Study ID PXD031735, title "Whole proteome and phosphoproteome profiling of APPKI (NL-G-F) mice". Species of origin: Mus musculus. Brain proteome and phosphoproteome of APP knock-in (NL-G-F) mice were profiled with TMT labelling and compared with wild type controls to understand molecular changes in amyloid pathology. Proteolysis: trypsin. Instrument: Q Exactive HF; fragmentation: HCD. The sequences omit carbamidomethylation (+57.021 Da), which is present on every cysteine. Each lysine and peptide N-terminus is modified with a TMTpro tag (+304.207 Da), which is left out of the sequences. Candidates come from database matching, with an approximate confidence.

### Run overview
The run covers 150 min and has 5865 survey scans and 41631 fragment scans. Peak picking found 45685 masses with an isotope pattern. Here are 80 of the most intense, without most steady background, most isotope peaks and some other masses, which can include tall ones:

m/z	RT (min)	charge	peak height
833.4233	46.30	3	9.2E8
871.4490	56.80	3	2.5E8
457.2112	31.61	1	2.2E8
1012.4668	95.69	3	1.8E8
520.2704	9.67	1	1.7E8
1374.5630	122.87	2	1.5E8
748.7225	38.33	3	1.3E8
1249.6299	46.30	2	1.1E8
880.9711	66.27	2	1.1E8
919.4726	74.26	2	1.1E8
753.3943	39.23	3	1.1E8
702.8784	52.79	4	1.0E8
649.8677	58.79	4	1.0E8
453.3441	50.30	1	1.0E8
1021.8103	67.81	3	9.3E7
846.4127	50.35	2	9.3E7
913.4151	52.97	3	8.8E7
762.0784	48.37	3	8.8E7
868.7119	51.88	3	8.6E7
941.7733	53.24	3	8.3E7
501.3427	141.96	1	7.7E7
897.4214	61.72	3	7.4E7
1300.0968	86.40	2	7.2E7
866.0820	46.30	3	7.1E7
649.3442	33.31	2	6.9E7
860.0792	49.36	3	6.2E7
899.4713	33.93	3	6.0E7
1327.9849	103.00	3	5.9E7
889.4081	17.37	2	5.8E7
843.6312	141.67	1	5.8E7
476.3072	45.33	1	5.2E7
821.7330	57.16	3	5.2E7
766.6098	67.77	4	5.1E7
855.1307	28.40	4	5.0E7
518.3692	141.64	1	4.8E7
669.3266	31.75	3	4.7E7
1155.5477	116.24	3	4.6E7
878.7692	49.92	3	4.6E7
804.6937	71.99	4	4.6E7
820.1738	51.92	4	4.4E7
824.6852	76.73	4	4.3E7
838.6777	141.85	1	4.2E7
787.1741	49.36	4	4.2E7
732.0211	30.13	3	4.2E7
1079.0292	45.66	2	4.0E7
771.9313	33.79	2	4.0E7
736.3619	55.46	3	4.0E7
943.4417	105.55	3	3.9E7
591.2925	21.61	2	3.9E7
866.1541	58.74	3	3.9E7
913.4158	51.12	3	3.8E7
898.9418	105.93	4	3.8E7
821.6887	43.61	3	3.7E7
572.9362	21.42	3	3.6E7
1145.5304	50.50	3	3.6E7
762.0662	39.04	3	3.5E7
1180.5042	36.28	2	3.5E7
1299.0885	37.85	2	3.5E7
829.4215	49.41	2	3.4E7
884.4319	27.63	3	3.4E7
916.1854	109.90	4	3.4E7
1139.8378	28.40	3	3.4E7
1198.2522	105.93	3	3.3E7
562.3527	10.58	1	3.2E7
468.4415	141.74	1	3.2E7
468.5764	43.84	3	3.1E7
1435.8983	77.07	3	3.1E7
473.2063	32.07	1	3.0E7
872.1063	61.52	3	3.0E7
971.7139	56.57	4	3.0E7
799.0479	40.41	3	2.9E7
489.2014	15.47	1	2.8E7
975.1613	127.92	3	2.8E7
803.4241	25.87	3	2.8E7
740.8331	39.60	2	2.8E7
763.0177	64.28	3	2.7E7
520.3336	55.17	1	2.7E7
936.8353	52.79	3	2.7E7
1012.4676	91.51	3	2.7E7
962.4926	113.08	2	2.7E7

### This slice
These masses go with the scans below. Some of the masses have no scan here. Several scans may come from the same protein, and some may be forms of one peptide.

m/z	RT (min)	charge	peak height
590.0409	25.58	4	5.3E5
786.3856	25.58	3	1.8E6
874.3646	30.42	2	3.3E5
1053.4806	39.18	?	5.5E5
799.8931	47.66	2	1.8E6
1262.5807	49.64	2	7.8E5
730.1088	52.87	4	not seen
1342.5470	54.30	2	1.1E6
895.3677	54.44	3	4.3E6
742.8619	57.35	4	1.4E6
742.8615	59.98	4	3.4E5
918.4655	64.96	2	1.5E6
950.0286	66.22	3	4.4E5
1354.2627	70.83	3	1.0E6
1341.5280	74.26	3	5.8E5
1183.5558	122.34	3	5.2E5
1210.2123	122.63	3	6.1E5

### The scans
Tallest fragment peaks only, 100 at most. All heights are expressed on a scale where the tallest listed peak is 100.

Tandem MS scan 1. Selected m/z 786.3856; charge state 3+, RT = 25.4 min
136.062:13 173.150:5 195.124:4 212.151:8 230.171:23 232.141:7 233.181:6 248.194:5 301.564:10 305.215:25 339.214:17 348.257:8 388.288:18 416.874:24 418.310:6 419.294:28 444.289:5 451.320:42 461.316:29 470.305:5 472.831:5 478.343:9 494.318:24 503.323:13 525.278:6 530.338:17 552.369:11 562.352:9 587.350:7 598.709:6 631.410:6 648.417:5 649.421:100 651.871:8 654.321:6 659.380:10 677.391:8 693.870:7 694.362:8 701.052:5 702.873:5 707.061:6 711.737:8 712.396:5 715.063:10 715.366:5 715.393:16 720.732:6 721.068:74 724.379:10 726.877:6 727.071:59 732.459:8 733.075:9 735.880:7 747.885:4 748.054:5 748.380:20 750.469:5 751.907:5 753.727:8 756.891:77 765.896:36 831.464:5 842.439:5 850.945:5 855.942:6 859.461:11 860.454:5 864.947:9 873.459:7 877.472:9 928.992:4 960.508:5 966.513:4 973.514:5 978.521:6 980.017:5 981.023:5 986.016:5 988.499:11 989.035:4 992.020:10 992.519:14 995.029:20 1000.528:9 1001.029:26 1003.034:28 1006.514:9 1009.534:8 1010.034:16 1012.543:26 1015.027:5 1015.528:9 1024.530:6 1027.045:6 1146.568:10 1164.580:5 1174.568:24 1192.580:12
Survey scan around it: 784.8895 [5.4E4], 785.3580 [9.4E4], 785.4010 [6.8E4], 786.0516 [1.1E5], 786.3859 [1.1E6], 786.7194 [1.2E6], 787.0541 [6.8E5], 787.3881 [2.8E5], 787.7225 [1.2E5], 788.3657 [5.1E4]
Peak identities:
451.320: y1 +K
552.369: y2 +T
649.421: y3 +P
461.316: b1 +R
631.410: y3-H2O
732.459: y4-H3PO4
494.318: y6-H3PO4^2
587.350: y8-H3PO4^2
651.871: y9-H3PO4^2
751.907: y11-H3PO4^2
530.338: b2-H3PO4
659.380: b3-H3PO4
859.461: b5-H3PO4
988.499: b6-H3PO4
1174.568: b8-H3PO4
715.366: b10-H3PO4^2
753.727: precursor-H3PO4^3
305.215: cleaved tag
Plausible peptides:
  RS[Phospho]EAEEGEVRT[Phospho]PTK - medium, 70%
  RSEAEEGEVRT[Phospho]PT[Phospho]K - very low, 25%
Localization is not certain.
Source protein: Erythrocyte membrane protein band 4.1 like 1 (Epb41l1, E9PV14)

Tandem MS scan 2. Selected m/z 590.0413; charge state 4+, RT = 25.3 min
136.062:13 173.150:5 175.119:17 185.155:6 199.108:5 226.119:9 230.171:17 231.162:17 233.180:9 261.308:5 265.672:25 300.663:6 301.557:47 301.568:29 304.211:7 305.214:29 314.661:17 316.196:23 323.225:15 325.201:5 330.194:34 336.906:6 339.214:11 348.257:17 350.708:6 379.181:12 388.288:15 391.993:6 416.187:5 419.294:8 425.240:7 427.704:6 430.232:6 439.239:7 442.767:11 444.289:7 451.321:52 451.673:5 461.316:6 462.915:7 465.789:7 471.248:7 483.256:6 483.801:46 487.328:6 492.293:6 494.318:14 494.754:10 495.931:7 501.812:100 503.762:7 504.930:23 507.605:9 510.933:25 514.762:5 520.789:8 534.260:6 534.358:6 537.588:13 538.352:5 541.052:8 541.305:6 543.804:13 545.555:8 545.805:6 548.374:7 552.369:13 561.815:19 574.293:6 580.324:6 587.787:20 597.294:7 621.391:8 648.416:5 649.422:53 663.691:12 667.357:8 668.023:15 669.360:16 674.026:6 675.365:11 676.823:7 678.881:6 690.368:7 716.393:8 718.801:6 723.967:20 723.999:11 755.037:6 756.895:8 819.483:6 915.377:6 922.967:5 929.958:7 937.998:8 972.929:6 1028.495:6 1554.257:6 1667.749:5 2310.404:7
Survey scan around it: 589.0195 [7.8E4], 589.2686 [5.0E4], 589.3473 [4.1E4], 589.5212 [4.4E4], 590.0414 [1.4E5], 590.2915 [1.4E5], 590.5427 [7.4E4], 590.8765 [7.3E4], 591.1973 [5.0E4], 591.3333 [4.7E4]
Peak identities:
451.321: y1 +K
552.369: y2 +T
649.422: y3 +P
461.316: b1 +R
231.162: b1^2
314.661: b2^2 +S[Phospho]
379.181: b3^2 +E
534.358: y2-H2O
494.318: y6-H3PO4^2
716.393: y10-H3PO4^2
265.672: b2-H3PO4^2
330.194: b3-H3PO4^2
430.232: b5-H3PO4^2
494.754: b6-H3PO4^2
587.787: b8-H3PO4^2
305.214: cleaved tag
Plausible peptides:
  RS[Phospho]EAEEGEVRT[Phospho]PTK - high, 99%
Source protein: Erythrocyte membrane protein band 4.1 like 1 (Epb41l1, E9PV14)

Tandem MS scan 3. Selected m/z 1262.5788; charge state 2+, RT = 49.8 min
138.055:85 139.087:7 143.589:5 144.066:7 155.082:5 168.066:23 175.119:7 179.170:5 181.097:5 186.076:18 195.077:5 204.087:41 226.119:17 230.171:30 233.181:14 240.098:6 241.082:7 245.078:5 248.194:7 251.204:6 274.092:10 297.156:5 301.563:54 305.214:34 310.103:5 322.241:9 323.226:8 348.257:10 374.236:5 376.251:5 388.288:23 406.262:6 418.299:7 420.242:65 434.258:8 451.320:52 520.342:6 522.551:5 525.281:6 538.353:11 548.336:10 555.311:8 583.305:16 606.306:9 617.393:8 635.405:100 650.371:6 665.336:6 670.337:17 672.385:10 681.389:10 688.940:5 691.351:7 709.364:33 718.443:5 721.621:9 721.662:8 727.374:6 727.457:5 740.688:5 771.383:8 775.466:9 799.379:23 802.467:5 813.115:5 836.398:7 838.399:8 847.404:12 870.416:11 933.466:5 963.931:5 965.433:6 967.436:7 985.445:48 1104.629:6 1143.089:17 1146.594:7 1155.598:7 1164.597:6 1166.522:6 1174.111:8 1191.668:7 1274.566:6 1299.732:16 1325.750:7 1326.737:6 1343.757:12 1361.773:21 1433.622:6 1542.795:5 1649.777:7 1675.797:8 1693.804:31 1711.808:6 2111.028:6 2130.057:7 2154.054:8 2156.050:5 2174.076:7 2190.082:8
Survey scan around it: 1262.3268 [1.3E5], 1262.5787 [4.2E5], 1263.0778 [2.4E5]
Peak identities:
451.320: y1 +K
538.353: y2 +S
635.405: y3 +P
420.242: b1 +D
583.305: b2 +Y
670.337: b3 +S
799.379: b4 +E
870.416: b5 +A
985.445: b6 +D
520.342: y2-H2O
617.393: y3-H2O
718.443: y4-H3PO4
1104.629: y7-H3PO4
967.436: b6-H2O
555.311: a2
771.383: a4
305.214: cleaved tag
Plausible peptides:
  DYSEADGLS[Phospho]ERTT[Phospho]PSK - medium, 80%
  DYSEADGLS[Phospho]ERT[Phospho]TPSK - very low, 10%
  DYSEADGLSERT[Phospho]T[Phospho]PSK - very low, 5%
Localization is not certain.
Source protein: Erythrocyte membrane protein band 4.1 like 1 (Epb41l1, E9PV14)

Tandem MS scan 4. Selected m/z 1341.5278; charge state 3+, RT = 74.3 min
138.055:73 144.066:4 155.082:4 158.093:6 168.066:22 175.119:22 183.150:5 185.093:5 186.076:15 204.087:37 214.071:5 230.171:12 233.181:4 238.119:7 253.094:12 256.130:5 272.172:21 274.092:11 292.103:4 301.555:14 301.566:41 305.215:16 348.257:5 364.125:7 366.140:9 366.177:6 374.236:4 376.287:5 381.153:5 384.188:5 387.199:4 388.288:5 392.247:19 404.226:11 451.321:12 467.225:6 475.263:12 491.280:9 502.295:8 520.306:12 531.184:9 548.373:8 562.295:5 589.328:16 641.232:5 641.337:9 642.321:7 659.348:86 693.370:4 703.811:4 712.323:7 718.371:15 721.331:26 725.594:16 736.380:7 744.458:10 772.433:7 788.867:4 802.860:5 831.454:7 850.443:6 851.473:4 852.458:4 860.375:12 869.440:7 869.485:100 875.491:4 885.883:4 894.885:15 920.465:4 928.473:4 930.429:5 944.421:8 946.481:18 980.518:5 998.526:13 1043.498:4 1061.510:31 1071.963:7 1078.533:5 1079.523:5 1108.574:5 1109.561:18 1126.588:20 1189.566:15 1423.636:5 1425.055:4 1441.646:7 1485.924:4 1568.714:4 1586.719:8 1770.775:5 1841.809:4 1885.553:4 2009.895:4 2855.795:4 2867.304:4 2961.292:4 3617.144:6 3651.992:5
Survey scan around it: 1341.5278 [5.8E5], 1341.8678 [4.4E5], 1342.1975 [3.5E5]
Peak identities:
175.119: y1 +R
404.226: y4 +GAT
475.263: y5 +A
562.295: y6 +S
659.348: y7 +P
772.433: y8 +L
869.485: y9 +P
998.526: y10 +E
1126.588: y11 +Q
1586.719: y15
392.247: b1 +S
520.306: b2 +Q
158.093: y1-NH3
387.199: y4-NH3
641.337: y7-H2O
642.321: y7-NH3
851.473: y9-H2O
852.458: y9-NH3
980.518: y10-H2O
1108.574: y11-H2O
1109.561: y11-NH3
1568.714: y15-H2O
1770.775: y17-H3PO4
1841.809: y18-H3PO4
502.295: b2-H2O
589.328: b3-H3PO4
718.371: b4-H3PO4
831.454: b5-H3PO4
946.481: b6-H3PO4
1061.510: b7-H3PO4
1189.566: b8-H3PO4
1441.646: b10-H3PO4
721.331: b10-H3PO4^2
802.860: b11-H3PO4^2
860.375: b12-H3PO4^2
185.093: internal-PS
238.119: internal-PSA-H2O
253.094: internal-HD
256.130: internal-PSA
381.153: internal-DQH
384.188: internal-PSAGA
531.184: internal-HDYD
305.215: cleaved tag
Plausible peptides:
  SQS[Phospho]ELDDQHDYDS[Phospho]VAS[Phospho]DEDTDQEPLPSAGATR - medium, 70%
  SQS[Phospho]ELDDQHDYDS[Phospho]VASDEDT[Phospho]DQEPLPSAGATR - very low, 25%
Localization is not certain.
Source protein: ARF GTPase-activating protein GIT1 (Git1, Q68FF6)

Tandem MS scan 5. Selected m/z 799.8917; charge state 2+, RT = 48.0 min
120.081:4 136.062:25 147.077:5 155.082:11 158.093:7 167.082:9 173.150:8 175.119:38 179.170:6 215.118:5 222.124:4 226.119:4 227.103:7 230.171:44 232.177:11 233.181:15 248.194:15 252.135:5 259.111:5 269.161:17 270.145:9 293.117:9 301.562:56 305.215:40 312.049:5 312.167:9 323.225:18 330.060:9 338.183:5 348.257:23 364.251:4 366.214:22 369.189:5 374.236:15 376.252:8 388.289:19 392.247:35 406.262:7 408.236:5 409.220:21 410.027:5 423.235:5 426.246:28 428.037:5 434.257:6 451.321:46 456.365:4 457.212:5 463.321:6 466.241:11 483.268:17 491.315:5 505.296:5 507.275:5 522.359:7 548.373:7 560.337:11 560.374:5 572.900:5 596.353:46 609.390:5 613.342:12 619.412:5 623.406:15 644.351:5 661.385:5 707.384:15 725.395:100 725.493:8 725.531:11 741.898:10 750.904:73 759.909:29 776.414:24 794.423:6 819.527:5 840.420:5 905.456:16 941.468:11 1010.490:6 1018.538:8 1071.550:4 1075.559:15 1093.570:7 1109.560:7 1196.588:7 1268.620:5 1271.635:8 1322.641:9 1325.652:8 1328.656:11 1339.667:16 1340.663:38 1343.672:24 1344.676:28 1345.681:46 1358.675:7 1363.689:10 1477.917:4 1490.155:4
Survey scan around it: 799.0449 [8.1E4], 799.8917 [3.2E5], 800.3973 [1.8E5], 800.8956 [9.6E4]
Peak identities:
175.119: y1 +R
426.246: y4 +PPG
483.268: y5 +G
596.353: y6 +L
725.395: y7 +E
840.420: y8 +D
941.468: y9 +T
392.247: b1 +S
491.315: b2 +V
158.093: y1-NH3
312.167: y3-NH3
408.236: y4-H2O
409.220: y4-NH3
466.241: y5-NH3
707.384: y7-H2O
1010.490: y10-H3PO4
1109.560: y11-H3PO4
560.337: b3-H3PO4
661.385: b4-H3PO4
776.414: b5-H3PO4
905.456: b6-H3PO4
1018.538: b7-H3PO4
1075.559: b8-H3PO4
364.251: a1
463.321: a2
750.904: precursor-H3PO4^2
252.135: internal-GPP
305.215: cleaved tag
Plausible peptides:
  SVS[Phospho]TDELGPPGR - high, 98%
Source protein: Phospholipid phosphatase-related protein type 3 (Plppr3, Q7TPB0)

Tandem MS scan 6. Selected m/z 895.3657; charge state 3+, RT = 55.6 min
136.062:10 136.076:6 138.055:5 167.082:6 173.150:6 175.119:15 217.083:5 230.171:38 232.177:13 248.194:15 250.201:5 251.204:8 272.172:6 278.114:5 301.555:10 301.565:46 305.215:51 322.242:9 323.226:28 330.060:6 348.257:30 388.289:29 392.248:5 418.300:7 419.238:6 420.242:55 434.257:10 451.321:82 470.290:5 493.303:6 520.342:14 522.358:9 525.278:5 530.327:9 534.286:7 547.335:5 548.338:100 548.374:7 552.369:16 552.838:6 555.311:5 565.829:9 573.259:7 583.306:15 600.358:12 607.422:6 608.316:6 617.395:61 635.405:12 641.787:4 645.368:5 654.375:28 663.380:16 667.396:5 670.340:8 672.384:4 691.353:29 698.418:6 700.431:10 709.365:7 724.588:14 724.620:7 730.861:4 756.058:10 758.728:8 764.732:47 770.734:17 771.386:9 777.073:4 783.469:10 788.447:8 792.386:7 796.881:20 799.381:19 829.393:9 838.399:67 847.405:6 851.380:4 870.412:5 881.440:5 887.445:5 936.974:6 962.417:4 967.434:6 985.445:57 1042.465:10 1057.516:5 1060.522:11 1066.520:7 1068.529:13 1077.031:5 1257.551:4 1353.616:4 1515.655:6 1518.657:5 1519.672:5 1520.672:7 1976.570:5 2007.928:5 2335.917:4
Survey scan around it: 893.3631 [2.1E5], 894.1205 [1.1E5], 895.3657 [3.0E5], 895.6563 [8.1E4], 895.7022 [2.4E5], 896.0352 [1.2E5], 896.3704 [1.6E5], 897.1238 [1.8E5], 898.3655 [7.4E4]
Peak identities: none
Plausible peptides: unassigned

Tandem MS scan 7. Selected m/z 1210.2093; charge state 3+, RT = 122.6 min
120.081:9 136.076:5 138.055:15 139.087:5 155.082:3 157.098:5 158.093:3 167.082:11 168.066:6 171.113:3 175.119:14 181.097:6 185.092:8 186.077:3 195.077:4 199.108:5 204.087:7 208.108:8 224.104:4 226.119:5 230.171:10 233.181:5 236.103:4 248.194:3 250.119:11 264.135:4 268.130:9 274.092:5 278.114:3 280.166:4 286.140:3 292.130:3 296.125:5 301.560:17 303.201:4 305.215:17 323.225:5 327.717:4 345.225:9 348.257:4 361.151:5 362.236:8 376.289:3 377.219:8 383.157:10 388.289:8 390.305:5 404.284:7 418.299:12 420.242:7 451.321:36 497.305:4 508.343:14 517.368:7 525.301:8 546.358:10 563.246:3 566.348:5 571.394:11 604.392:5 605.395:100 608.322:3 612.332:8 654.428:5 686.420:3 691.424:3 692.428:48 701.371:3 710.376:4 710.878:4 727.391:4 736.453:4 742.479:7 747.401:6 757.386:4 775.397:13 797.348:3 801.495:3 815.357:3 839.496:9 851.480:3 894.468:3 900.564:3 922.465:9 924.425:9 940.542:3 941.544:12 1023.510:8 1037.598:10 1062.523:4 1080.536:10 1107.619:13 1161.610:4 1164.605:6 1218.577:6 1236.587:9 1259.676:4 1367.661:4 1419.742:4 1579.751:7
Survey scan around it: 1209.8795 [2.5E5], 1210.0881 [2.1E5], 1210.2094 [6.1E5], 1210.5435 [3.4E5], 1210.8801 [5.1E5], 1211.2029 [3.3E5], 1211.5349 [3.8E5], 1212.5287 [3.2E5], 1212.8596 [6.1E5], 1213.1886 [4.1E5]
Peak identities:
175.119: y1 +R
345.225: y3 +GL
571.394: y5 +LL
686.420: y6 +D
941.544: y9 +PSA
420.242: b1 +D
608.322: b3 +TS
924.425: b6 +SND
158.093: y1-NH3
1107.619: y11-H3PO4
305.215: cleaved tag
Plausible peptides:
  DTSSNDINGGVEPT[Phospho]PSTVST[Phospho]PS[Phospho]PSADLLGLR - very low, 25%
  DTSSNDINGGVEPTPSTVS[Phospho]T[Phospho]PS[Phospho]PSADLLGLR - very low, 15%
  DTSSNDINGGVEPTPS[Phospho]TVST[Phospho]PS[Phospho]PSADLLGLR - very low, 10%
  DTSSNDINGGVEPTPST[Phospho]VST[Phospho]PS[Phospho]PSADLLGLR - very low, 10%
Localization is not certain.
Source protein: AP-2 complex subunit alpha-1 (Ap2a1, P17426), if the peptide is right

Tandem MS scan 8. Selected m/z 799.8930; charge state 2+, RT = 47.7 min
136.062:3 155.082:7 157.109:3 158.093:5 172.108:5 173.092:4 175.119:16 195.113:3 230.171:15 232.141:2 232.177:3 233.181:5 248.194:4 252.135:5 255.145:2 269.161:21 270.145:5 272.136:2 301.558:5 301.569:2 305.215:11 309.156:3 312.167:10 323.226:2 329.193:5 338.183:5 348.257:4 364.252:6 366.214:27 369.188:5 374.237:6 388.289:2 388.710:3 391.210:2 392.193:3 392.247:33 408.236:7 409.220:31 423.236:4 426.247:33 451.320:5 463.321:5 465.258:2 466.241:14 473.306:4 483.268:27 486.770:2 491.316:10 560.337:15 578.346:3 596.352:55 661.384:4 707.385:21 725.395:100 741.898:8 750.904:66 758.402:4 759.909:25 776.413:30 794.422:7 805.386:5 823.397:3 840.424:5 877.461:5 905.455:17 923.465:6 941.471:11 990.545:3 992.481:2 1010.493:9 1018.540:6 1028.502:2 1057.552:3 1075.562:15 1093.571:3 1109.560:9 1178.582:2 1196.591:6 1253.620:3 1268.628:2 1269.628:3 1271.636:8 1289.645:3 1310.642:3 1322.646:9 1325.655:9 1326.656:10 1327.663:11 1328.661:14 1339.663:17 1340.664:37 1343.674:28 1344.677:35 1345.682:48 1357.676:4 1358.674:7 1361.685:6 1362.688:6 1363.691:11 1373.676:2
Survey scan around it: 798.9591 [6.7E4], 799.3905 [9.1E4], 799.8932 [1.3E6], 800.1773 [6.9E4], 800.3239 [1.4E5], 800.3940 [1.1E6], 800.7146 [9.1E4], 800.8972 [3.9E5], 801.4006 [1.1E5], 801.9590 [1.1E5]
The same precursor as scan 5 and at about the same time. Shared peaks include that scan's b2, y1, y4, y5, y6, y7, y8 and y9.
Peak identities:
175.119: y1 +R
232.141: y2 +G
329.193: y3 +P
426.247: y4 +P
483.268: y5 +G
596.352: y6 +L
725.395: y7 +E
840.424: y8 +D
941.471: y9 +T
392.247: b1 +S
491.316: b2 +V
157.109: y1-H2O
158.093: y1-NH3
312.167: y3-NH3
408.236: y4-H2O
409.220: y4-NH3
466.241: y5-NH3
707.385: y7-H2O
823.397: y8-NH3
923.465: y9-H2O
1010.493: y10-H3PO4
1109.560: y11-H3PO4
473.306: b2-H2O
560.337: b3-H3PO4
661.384: b4-H3PO4
776.413: b5-H3PO4
905.455: b6-H3PO4
1018.540: b7-H3PO4
1075.562: b8-H3PO4
364.252: a1
463.321: a2
750.904: precursor-H3PO4^2
155.082: internal-GP
195.113: internal-PP
252.135: internal-GPP
309.156: internal-GPPG
305.215: cleaved tag
Plausible peptides:
  SVS[Phospho]TDELGPPGR - fairly high, 85%
  SVST[Phospho]DELGPPGR - very low, 10%
Localization is not certain.
Source protein: Phospholipid phosphatase-related protein type 3 (Plppr3, Q7TPB0)

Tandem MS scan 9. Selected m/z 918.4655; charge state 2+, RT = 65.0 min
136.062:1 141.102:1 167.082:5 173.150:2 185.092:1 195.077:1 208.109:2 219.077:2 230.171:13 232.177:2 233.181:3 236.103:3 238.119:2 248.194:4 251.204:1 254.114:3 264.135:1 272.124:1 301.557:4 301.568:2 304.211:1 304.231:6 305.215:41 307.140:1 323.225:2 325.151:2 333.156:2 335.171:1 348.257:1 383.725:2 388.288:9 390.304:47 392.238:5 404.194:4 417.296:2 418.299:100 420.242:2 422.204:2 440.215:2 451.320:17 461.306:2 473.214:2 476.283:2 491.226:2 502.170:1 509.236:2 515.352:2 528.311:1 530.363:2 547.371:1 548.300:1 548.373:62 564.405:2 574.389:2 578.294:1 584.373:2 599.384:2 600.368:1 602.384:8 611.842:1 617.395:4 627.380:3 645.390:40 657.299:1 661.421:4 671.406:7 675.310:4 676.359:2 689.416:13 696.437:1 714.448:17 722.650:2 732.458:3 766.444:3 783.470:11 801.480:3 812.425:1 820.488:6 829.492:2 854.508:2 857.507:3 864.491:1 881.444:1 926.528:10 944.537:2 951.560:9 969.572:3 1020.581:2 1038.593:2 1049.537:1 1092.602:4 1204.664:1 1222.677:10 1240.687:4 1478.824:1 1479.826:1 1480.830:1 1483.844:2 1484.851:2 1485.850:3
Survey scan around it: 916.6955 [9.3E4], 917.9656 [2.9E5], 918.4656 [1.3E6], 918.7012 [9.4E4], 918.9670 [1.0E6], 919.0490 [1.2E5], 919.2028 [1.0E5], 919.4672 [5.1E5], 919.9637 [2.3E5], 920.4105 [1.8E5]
Peak identities:
451.320: y1 +K
548.373: y2 +P
812.425: y4 +PS[Phospho]
418.299: b1 +L
515.352: b2 +P
602.384: b3 +S
689.416: b4 +S
857.507: b6 +PA
530.363: y2-H2O
617.395: y3-H3PO4
714.448: y4-H3PO4
881.444: y5-H3PO4
1049.537: y7-H3PO4
584.373: b3-H2O
671.406: b4-H2O
926.528: b7-H3PO4
390.304: a1
574.389: a3
661.421: a4
167.082: internal-PS-H2O
185.092: internal-PS
254.114: internal-PSS-H2O
272.124: internal-PSS
440.215: internal-PSSPA
305.215: cleaved tag
Plausible peptides:
  LPSSPAS[Phospho]PS[Phospho]PK - fairly high, 95%
Source protein: Erythrocyte membrane protein band 4.1 like 1 (Epb41l1, E9PV14)

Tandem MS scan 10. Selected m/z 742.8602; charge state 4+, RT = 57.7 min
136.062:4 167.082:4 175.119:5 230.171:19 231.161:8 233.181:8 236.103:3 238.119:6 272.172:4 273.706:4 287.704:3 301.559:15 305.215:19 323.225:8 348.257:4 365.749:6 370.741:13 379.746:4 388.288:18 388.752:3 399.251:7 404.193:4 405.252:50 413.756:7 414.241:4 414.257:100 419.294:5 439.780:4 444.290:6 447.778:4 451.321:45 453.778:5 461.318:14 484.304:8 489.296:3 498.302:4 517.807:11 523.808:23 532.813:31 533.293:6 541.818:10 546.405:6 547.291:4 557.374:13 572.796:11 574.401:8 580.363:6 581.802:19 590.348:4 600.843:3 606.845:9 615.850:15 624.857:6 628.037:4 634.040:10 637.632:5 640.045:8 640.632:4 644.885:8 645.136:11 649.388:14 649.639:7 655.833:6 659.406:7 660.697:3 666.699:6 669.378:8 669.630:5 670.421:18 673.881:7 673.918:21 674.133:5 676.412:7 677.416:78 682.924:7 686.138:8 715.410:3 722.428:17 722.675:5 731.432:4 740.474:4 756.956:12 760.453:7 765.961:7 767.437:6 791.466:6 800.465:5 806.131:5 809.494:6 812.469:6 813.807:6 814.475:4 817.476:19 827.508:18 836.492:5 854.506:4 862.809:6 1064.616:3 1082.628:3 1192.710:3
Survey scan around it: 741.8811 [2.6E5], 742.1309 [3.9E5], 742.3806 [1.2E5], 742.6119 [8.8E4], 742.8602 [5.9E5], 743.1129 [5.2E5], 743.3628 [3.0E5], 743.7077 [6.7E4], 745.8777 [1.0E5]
Peak identities:
451.321: y1 +K
580.363: y2 +E
677.416: y3 +P
649.639: y11^3
461.318: b1 +R
231.161: b1^2
574.401: b2 +L
287.704: b2^2
379.746: b4^2 +PS
547.291: b7^2 +S[Phospho]PA
659.406: y3-H2O
760.453: y4-H3PO4
817.476: y5-H3PO4
673.918: y7-H3PO4^2
557.374: b2-NH3
740.474: b4-H2O
370.741: b4-H2O^2
827.508: b5-H3PO4
414.257: b5-H3PO4^2
498.302: b7-H3PO4^2
581.802: b8-H3PO4^2
546.405: a2
305.215: cleaved tag
Plausible peptides:
  RLPSS[Phospho]PAS[Phospho]PS[Phospho]PKGT[Phospho]PEK - medium, 65%
  RLPS[Phospho]SPAS[Phospho]PS[Phospho]PKGT[Phospho]PEK - very low, 35%
Localization is not certain.
Source protein: Erythrocyte membrane protein band 4.1 like 1 (Epb41l1, E9PV14)

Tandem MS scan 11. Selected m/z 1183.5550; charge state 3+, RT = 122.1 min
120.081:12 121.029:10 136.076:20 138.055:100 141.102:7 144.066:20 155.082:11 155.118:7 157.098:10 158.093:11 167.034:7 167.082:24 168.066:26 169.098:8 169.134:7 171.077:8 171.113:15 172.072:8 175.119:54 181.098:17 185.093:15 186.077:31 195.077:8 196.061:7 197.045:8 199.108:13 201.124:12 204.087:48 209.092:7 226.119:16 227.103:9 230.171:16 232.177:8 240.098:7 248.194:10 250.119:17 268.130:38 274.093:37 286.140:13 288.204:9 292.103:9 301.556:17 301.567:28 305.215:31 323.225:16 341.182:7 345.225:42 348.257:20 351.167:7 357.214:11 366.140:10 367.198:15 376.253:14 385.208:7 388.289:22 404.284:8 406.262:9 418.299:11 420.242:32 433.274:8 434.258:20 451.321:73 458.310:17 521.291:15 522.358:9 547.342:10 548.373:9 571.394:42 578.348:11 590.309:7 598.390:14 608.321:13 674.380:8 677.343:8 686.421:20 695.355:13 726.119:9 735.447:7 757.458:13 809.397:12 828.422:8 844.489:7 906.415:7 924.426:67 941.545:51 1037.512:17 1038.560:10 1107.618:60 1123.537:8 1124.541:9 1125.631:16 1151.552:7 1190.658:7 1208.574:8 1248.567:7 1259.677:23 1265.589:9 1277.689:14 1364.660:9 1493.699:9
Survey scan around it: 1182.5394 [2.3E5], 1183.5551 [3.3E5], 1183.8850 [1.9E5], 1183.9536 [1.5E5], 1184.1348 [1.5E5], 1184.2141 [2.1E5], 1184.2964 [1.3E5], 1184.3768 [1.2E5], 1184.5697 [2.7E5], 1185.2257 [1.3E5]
Peak identities:
175.119: y1 +R
288.204: y2 +L
345.225: y3 +G
458.310: y4 +L
571.394: y5 +L
686.421: y6 +D
757.458: y7 +A
844.489: y8 +S
941.545: y9 +P
420.242: b1 +D
521.291: b2 +T
608.321: b3 +S
695.355: b4 +S
809.397: b5 +N
924.426: b6 +D
1037.512: b7 +I
1151.552: b8 +N
1208.574: b9 +G
1265.589: b10 +G
1364.660: b11 +V
1493.699: b12 +E
158.093: y1-NH3
1107.618: y11-H3PO4
590.309: b3-H2O
677.343: b4-H2O
906.415: b6-H2O
1248.567: b10-NH3
268.130: internal-GVE-H2O
286.140: internal-GVE
385.208: internal-PSTV
305.215: cleaved tag
Plausible peptides:
  DTSSNDINGGVEPTPSTVST[Phospho]PS[Phospho]PSADLLGLR - very low, 30%
  DTSSNDINGGVEPT[Phospho]PSTVST[Phospho]PSPSADLLGLR - very low, 10%
  DTSSNDINGGVEPT[Phospho]PSTVSTPS[Phospho]PSADLLGLR - very low, 10%
  DTSSNDINGGVEPTPSTVS[Phospho]TPS[Phospho]PSADLLGLR - very low, 10%
Localization is not certain.
Source protein: AP-2 complex subunit alpha-1 (Ap2a1, P17426), if the peptide is right

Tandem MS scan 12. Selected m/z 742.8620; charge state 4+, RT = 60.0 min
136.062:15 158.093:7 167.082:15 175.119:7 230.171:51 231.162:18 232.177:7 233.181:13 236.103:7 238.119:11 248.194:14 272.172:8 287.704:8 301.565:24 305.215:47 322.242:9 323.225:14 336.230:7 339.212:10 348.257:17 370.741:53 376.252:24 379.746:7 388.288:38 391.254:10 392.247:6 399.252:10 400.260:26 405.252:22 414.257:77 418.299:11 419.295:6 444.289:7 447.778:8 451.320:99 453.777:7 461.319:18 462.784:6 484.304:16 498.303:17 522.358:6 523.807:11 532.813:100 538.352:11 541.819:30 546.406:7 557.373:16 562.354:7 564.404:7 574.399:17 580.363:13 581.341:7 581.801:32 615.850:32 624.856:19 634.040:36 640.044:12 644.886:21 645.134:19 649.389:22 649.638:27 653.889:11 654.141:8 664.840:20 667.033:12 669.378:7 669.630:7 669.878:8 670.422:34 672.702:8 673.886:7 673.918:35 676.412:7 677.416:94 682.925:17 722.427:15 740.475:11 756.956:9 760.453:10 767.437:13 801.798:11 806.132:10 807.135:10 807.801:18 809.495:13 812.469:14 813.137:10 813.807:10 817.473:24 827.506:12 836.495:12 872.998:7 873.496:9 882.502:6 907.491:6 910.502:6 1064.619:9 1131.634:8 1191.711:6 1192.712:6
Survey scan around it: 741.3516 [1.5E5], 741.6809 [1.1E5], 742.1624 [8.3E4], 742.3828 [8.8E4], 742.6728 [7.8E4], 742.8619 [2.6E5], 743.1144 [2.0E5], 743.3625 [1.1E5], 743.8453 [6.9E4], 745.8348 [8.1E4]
Peak identities:
451.320: y1 +K
580.363: y2 +E
677.416: y3 +P
339.212: y3^2
649.638: y11^3
461.319: b1 +R
231.162: b1^2
574.399: b2 +L
287.704: b2^2
336.230: b3^2 +P
379.746: b4^2 +S
562.354: y2-H2O
760.453: y4-H3PO4
817.473: y5-H3PO4
673.918: y7-H3PO4^2
557.373: b2-NH3
740.475: b4-H2O
370.741: b4-H2O^2
827.506: b5-H3PO4
414.257: b5-H3PO4^2
462.784: b6-H3PO4^2
498.303: b7-H3PO4^2
581.801: b8-H3PO4^2
546.406: a2
305.215: cleaved tag
Plausible peptides:
  RLPSS[Phospho]PAS[Phospho]PS[Phospho]PKGT[Phospho]PEK - low, 50%
  RLPS[Phospho]SPAS[Phospho]PS[Phospho]PKGT[Phospho]PEK - low, 45%
Localization is not certain.
Source protein: Erythrocyte membrane protein band 4.1 like 1 (Epb41l1, E9PV14)

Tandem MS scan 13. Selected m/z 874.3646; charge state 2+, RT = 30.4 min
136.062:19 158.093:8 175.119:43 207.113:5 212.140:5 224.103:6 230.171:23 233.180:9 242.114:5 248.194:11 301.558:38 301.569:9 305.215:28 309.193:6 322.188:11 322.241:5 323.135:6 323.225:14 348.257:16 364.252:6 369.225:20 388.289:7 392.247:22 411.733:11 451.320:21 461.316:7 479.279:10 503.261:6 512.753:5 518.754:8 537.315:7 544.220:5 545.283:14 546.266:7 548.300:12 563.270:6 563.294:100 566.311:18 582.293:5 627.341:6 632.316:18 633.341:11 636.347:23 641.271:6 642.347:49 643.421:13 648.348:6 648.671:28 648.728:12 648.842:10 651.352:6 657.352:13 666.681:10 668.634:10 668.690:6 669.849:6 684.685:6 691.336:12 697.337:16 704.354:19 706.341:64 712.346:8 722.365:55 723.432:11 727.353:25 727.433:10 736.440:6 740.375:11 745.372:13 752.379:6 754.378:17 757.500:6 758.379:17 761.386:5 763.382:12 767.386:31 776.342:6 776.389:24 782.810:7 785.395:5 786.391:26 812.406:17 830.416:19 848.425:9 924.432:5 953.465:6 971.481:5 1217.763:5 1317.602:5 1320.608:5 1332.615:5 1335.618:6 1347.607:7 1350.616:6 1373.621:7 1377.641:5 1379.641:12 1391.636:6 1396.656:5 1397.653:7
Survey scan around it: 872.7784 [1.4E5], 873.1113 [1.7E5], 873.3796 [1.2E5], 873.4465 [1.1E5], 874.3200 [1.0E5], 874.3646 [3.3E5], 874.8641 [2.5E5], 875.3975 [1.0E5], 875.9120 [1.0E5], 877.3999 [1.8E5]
Peak identities:
175.119: y1 +R
322.188: y2 +F
563.294: y5 +PGS
392.247: b1 +S
479.279: b2 +S
566.311: b3 +S
158.093: y1-NH3
545.283: y5-H2O
546.266: y5-NH3
632.316: y6-H3PO4
830.416: y8-H3PO4
548.300: b3-H2O
722.365: b5-H3PO4
364.252: a1
224.103: internal-PGS-H2O
242.114: internal-PGS
305.215: cleaved tag
Plausible peptides:
  SSSSS[Phospho]PTS[Phospho]PGSFR - medium, 80%
  SSSS[Phospho]SPTS[Phospho]PGSFR - very low, 15%
Localization is not certain.
Source protein: Serine/threonine-protein kinase DCLK2 (Dclk2, Q6PGN3)

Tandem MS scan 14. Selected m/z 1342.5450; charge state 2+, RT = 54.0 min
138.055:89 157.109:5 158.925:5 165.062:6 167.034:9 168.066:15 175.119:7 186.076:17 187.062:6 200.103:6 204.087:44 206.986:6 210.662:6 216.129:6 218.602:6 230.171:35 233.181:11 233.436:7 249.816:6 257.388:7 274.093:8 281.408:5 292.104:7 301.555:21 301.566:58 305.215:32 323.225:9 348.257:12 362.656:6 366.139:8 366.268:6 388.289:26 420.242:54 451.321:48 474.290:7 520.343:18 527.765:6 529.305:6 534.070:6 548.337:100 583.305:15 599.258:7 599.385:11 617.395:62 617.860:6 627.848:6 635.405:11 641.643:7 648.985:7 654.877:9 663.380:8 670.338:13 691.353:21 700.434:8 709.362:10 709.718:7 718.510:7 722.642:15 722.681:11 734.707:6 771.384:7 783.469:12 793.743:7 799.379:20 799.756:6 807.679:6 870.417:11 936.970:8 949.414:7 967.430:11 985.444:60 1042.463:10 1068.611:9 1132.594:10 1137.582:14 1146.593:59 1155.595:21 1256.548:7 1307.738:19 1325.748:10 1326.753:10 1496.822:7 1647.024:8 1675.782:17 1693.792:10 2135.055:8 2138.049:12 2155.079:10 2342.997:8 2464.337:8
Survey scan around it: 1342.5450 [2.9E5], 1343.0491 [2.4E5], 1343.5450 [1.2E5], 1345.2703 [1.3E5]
Peak identities:
451.321: y1 +K
420.242: b1 +D
583.305: b2 +Y
670.338: b3 +S
799.379: b4 +E
870.417: b5 +A
985.444: b6 +D
1042.463: b7 +G
520.343: y2-H3PO4
617.395: y3-H3PO4
967.430: b6-H2O
771.384: a4
305.215: cleaved tag
Plausible peptides:
  DYSEADGLS[Phospho]ERT[Phospho]T[Phospho]PS[Phospho]K - fairly high, 95%
Source protein: Erythrocyte membrane protein band 4.1 like 1 (Epb41l1, E9PV14)

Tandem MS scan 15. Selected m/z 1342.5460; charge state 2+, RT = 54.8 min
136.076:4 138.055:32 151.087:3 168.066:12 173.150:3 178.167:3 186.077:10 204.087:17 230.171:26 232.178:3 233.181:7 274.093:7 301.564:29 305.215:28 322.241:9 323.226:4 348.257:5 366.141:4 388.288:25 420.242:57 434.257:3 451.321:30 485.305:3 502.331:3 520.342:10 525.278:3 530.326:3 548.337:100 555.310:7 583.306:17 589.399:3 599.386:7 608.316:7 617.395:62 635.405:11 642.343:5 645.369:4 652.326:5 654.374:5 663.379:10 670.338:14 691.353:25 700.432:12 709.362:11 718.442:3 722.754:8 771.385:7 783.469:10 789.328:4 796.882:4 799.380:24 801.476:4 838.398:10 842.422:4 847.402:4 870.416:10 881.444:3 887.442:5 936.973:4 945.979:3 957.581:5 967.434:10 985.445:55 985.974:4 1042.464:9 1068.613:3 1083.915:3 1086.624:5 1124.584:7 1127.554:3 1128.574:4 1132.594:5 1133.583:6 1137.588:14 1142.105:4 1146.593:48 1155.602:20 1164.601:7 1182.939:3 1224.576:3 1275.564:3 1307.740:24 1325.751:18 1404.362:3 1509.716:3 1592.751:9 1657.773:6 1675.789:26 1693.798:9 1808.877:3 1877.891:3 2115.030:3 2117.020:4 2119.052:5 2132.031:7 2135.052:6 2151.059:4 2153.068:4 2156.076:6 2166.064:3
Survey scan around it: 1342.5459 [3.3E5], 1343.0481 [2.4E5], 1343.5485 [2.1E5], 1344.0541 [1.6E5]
Same precursor as scan 14. The peaks in common include that scan's b1, b2, b3, b4, b5, b6, b7 and y1.
Peak identities:
451.321: y1 +K
420.242: b1 +D
583.306: b2 +Y
670.338: b3 +S
799.380: b4 +E
870.416: b5 +A
985.445: b6 +D
1042.464: b7 +G
520.342: y2-H3PO4
617.395: y3-H3PO4
652.326: b3-H2O
967.434: b6-H2O
1224.576: b9-H3PO4
1509.716: b11-H3PO4
555.310: a2
642.343: a3
771.385: a4
842.422: a5
136.076: Y immonium
305.215: cleaved tag
Plausible peptides:
  DYSEADGLS[Phospho]ERT[Phospho]T[Phospho]PS[Phospho]K - fairly high, 95%
Source protein: Erythrocyte membrane protein band 4.1 like 1 (Epb41l1, E9PV14)

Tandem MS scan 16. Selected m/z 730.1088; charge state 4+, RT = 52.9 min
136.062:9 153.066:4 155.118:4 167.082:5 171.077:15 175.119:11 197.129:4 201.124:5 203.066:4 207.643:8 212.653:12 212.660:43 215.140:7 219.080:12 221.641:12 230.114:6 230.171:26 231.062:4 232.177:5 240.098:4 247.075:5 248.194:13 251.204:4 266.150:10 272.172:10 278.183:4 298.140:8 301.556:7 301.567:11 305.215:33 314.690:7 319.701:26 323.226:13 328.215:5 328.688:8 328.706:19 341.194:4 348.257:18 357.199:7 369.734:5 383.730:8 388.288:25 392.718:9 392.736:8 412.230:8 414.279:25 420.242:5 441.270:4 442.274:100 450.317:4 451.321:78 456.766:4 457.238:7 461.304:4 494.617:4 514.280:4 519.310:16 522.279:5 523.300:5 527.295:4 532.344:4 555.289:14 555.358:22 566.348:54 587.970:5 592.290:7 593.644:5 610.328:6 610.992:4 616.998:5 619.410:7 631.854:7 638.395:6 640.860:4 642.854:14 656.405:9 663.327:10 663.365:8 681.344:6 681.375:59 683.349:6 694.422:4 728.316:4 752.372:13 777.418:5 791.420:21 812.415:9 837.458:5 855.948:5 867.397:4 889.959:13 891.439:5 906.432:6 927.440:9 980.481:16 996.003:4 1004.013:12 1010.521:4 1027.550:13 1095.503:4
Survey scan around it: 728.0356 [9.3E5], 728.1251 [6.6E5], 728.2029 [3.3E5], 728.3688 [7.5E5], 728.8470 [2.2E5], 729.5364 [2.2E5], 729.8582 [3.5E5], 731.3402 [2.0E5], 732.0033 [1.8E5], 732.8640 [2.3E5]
Peak identities:
451.321: y1 +K
566.348: y2 +D
681.375: y3 +D
341.194: y3^2
812.415: y4 +M
927.440: y5 +D
442.274: b1 +H
221.641: b1^2
555.358: b2 +L
278.183: b2^2
656.405: b3 +T
328.706: b3^2
392.736: b4^2 +Q
456.766: b5^2 +Q
1027.550: b6 +D
514.280: b6^2
642.854: b8^2 +TR
791.420: b11^2 +PAE
663.365: y3-H2O
638.395: b3-H2O
319.701: b3-H2O^2
383.730: b4-H2O^2
1010.521: b6-NH3
889.959: b13-H3PO4^2
1004.013: b15-H3PO4^2
414.279: a1
197.129: internal-LT-H2O
203.066: internal-DD-CO
215.140: internal-LT
219.080: internal-DM-CO
230.114: internal-TQ
231.062: internal-DD
247.075: internal-DM
298.140: internal-PAE
305.215: cleaved tag
Plausible peptides:
  HLTQQDTRPAEQS[Phospho]LDMDDK at M+1 - high, 99%
Source protein: Erythrocyte membrane protein band 4.1 like 1 (Epb41l1, E9PV14)

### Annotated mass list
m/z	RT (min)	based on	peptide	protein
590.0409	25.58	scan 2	RS[Phospho]EAEEGEVRT[Phospho]PTK	Epb41l1
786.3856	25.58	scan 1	RS[Phospho]EAEEGEVRT[Phospho]PTK (site uncertain)	Epb41l1
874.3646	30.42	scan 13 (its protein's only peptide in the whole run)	SSSSS[Phospho]PTS[Phospho]PGSFR (site uncertain)	Dclk2 (rests on one peptide)
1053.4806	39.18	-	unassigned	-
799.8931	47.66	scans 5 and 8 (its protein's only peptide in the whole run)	SVS[Phospho]TDELGPPGR	Plppr3 (rests on one peptide)
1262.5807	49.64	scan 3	DYSEADGLS[Phospho]ERTT[Phospho]PSK (site uncertain)	Epb41l1
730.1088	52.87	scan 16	HLTQQDTRPAEQS[Phospho]LDMDDK at M+1	Epb41l1
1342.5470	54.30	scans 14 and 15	DYSEADGLS[Phospho]ERT[Phospho]T[Phospho]PS[Phospho]K	Epb41l1
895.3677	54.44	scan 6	unassigned	-
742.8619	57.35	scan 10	RLPSS[Phospho]PAS[Phospho]PS[Phospho]PKGT[Phospho]PEK (site uncertain)	Epb41l1
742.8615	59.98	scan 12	RLPSS[Phospho]PAS[Phospho]PS[Phospho]PKGT[Phospho]PEK (site uncertain)	Epb41l1
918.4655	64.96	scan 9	LPSSPAS[Phospho]PS[Phospho]PK	Epb41l1
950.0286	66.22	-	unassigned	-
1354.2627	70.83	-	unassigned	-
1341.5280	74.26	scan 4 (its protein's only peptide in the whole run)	SQS[Phospho]ELDDQHDYDS[Phospho]VAS[Phospho]DEDTDQEPLPSAGATR (site uncertain)	Git1 (rests on one peptide)
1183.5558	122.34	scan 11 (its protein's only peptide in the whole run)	DTSSNDINGGVEPTPSTVST[Phospho]PS[Phospho]PSADLLGLR (only a guess)	Ap2a1, if the peptide is right (rests on one peptide)
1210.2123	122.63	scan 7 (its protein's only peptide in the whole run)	DTSSNDINGGVEPT[Phospho]PSTVST[Phospho]PS[Phospho]PSADLLGLR (only a guess)	Ap2a1, if the peptide is right (rests on one peptide)

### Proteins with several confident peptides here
- Scans 1, 2, 3, 9, 10, 12, 14, 15 and 16: 5 peptides of Erythrocyte membrane protein band 4.1 like 1 (Epb41l1, E9PV14). These scans cover residues 48-82, 464-477 and 536-552 of its 1556 residues.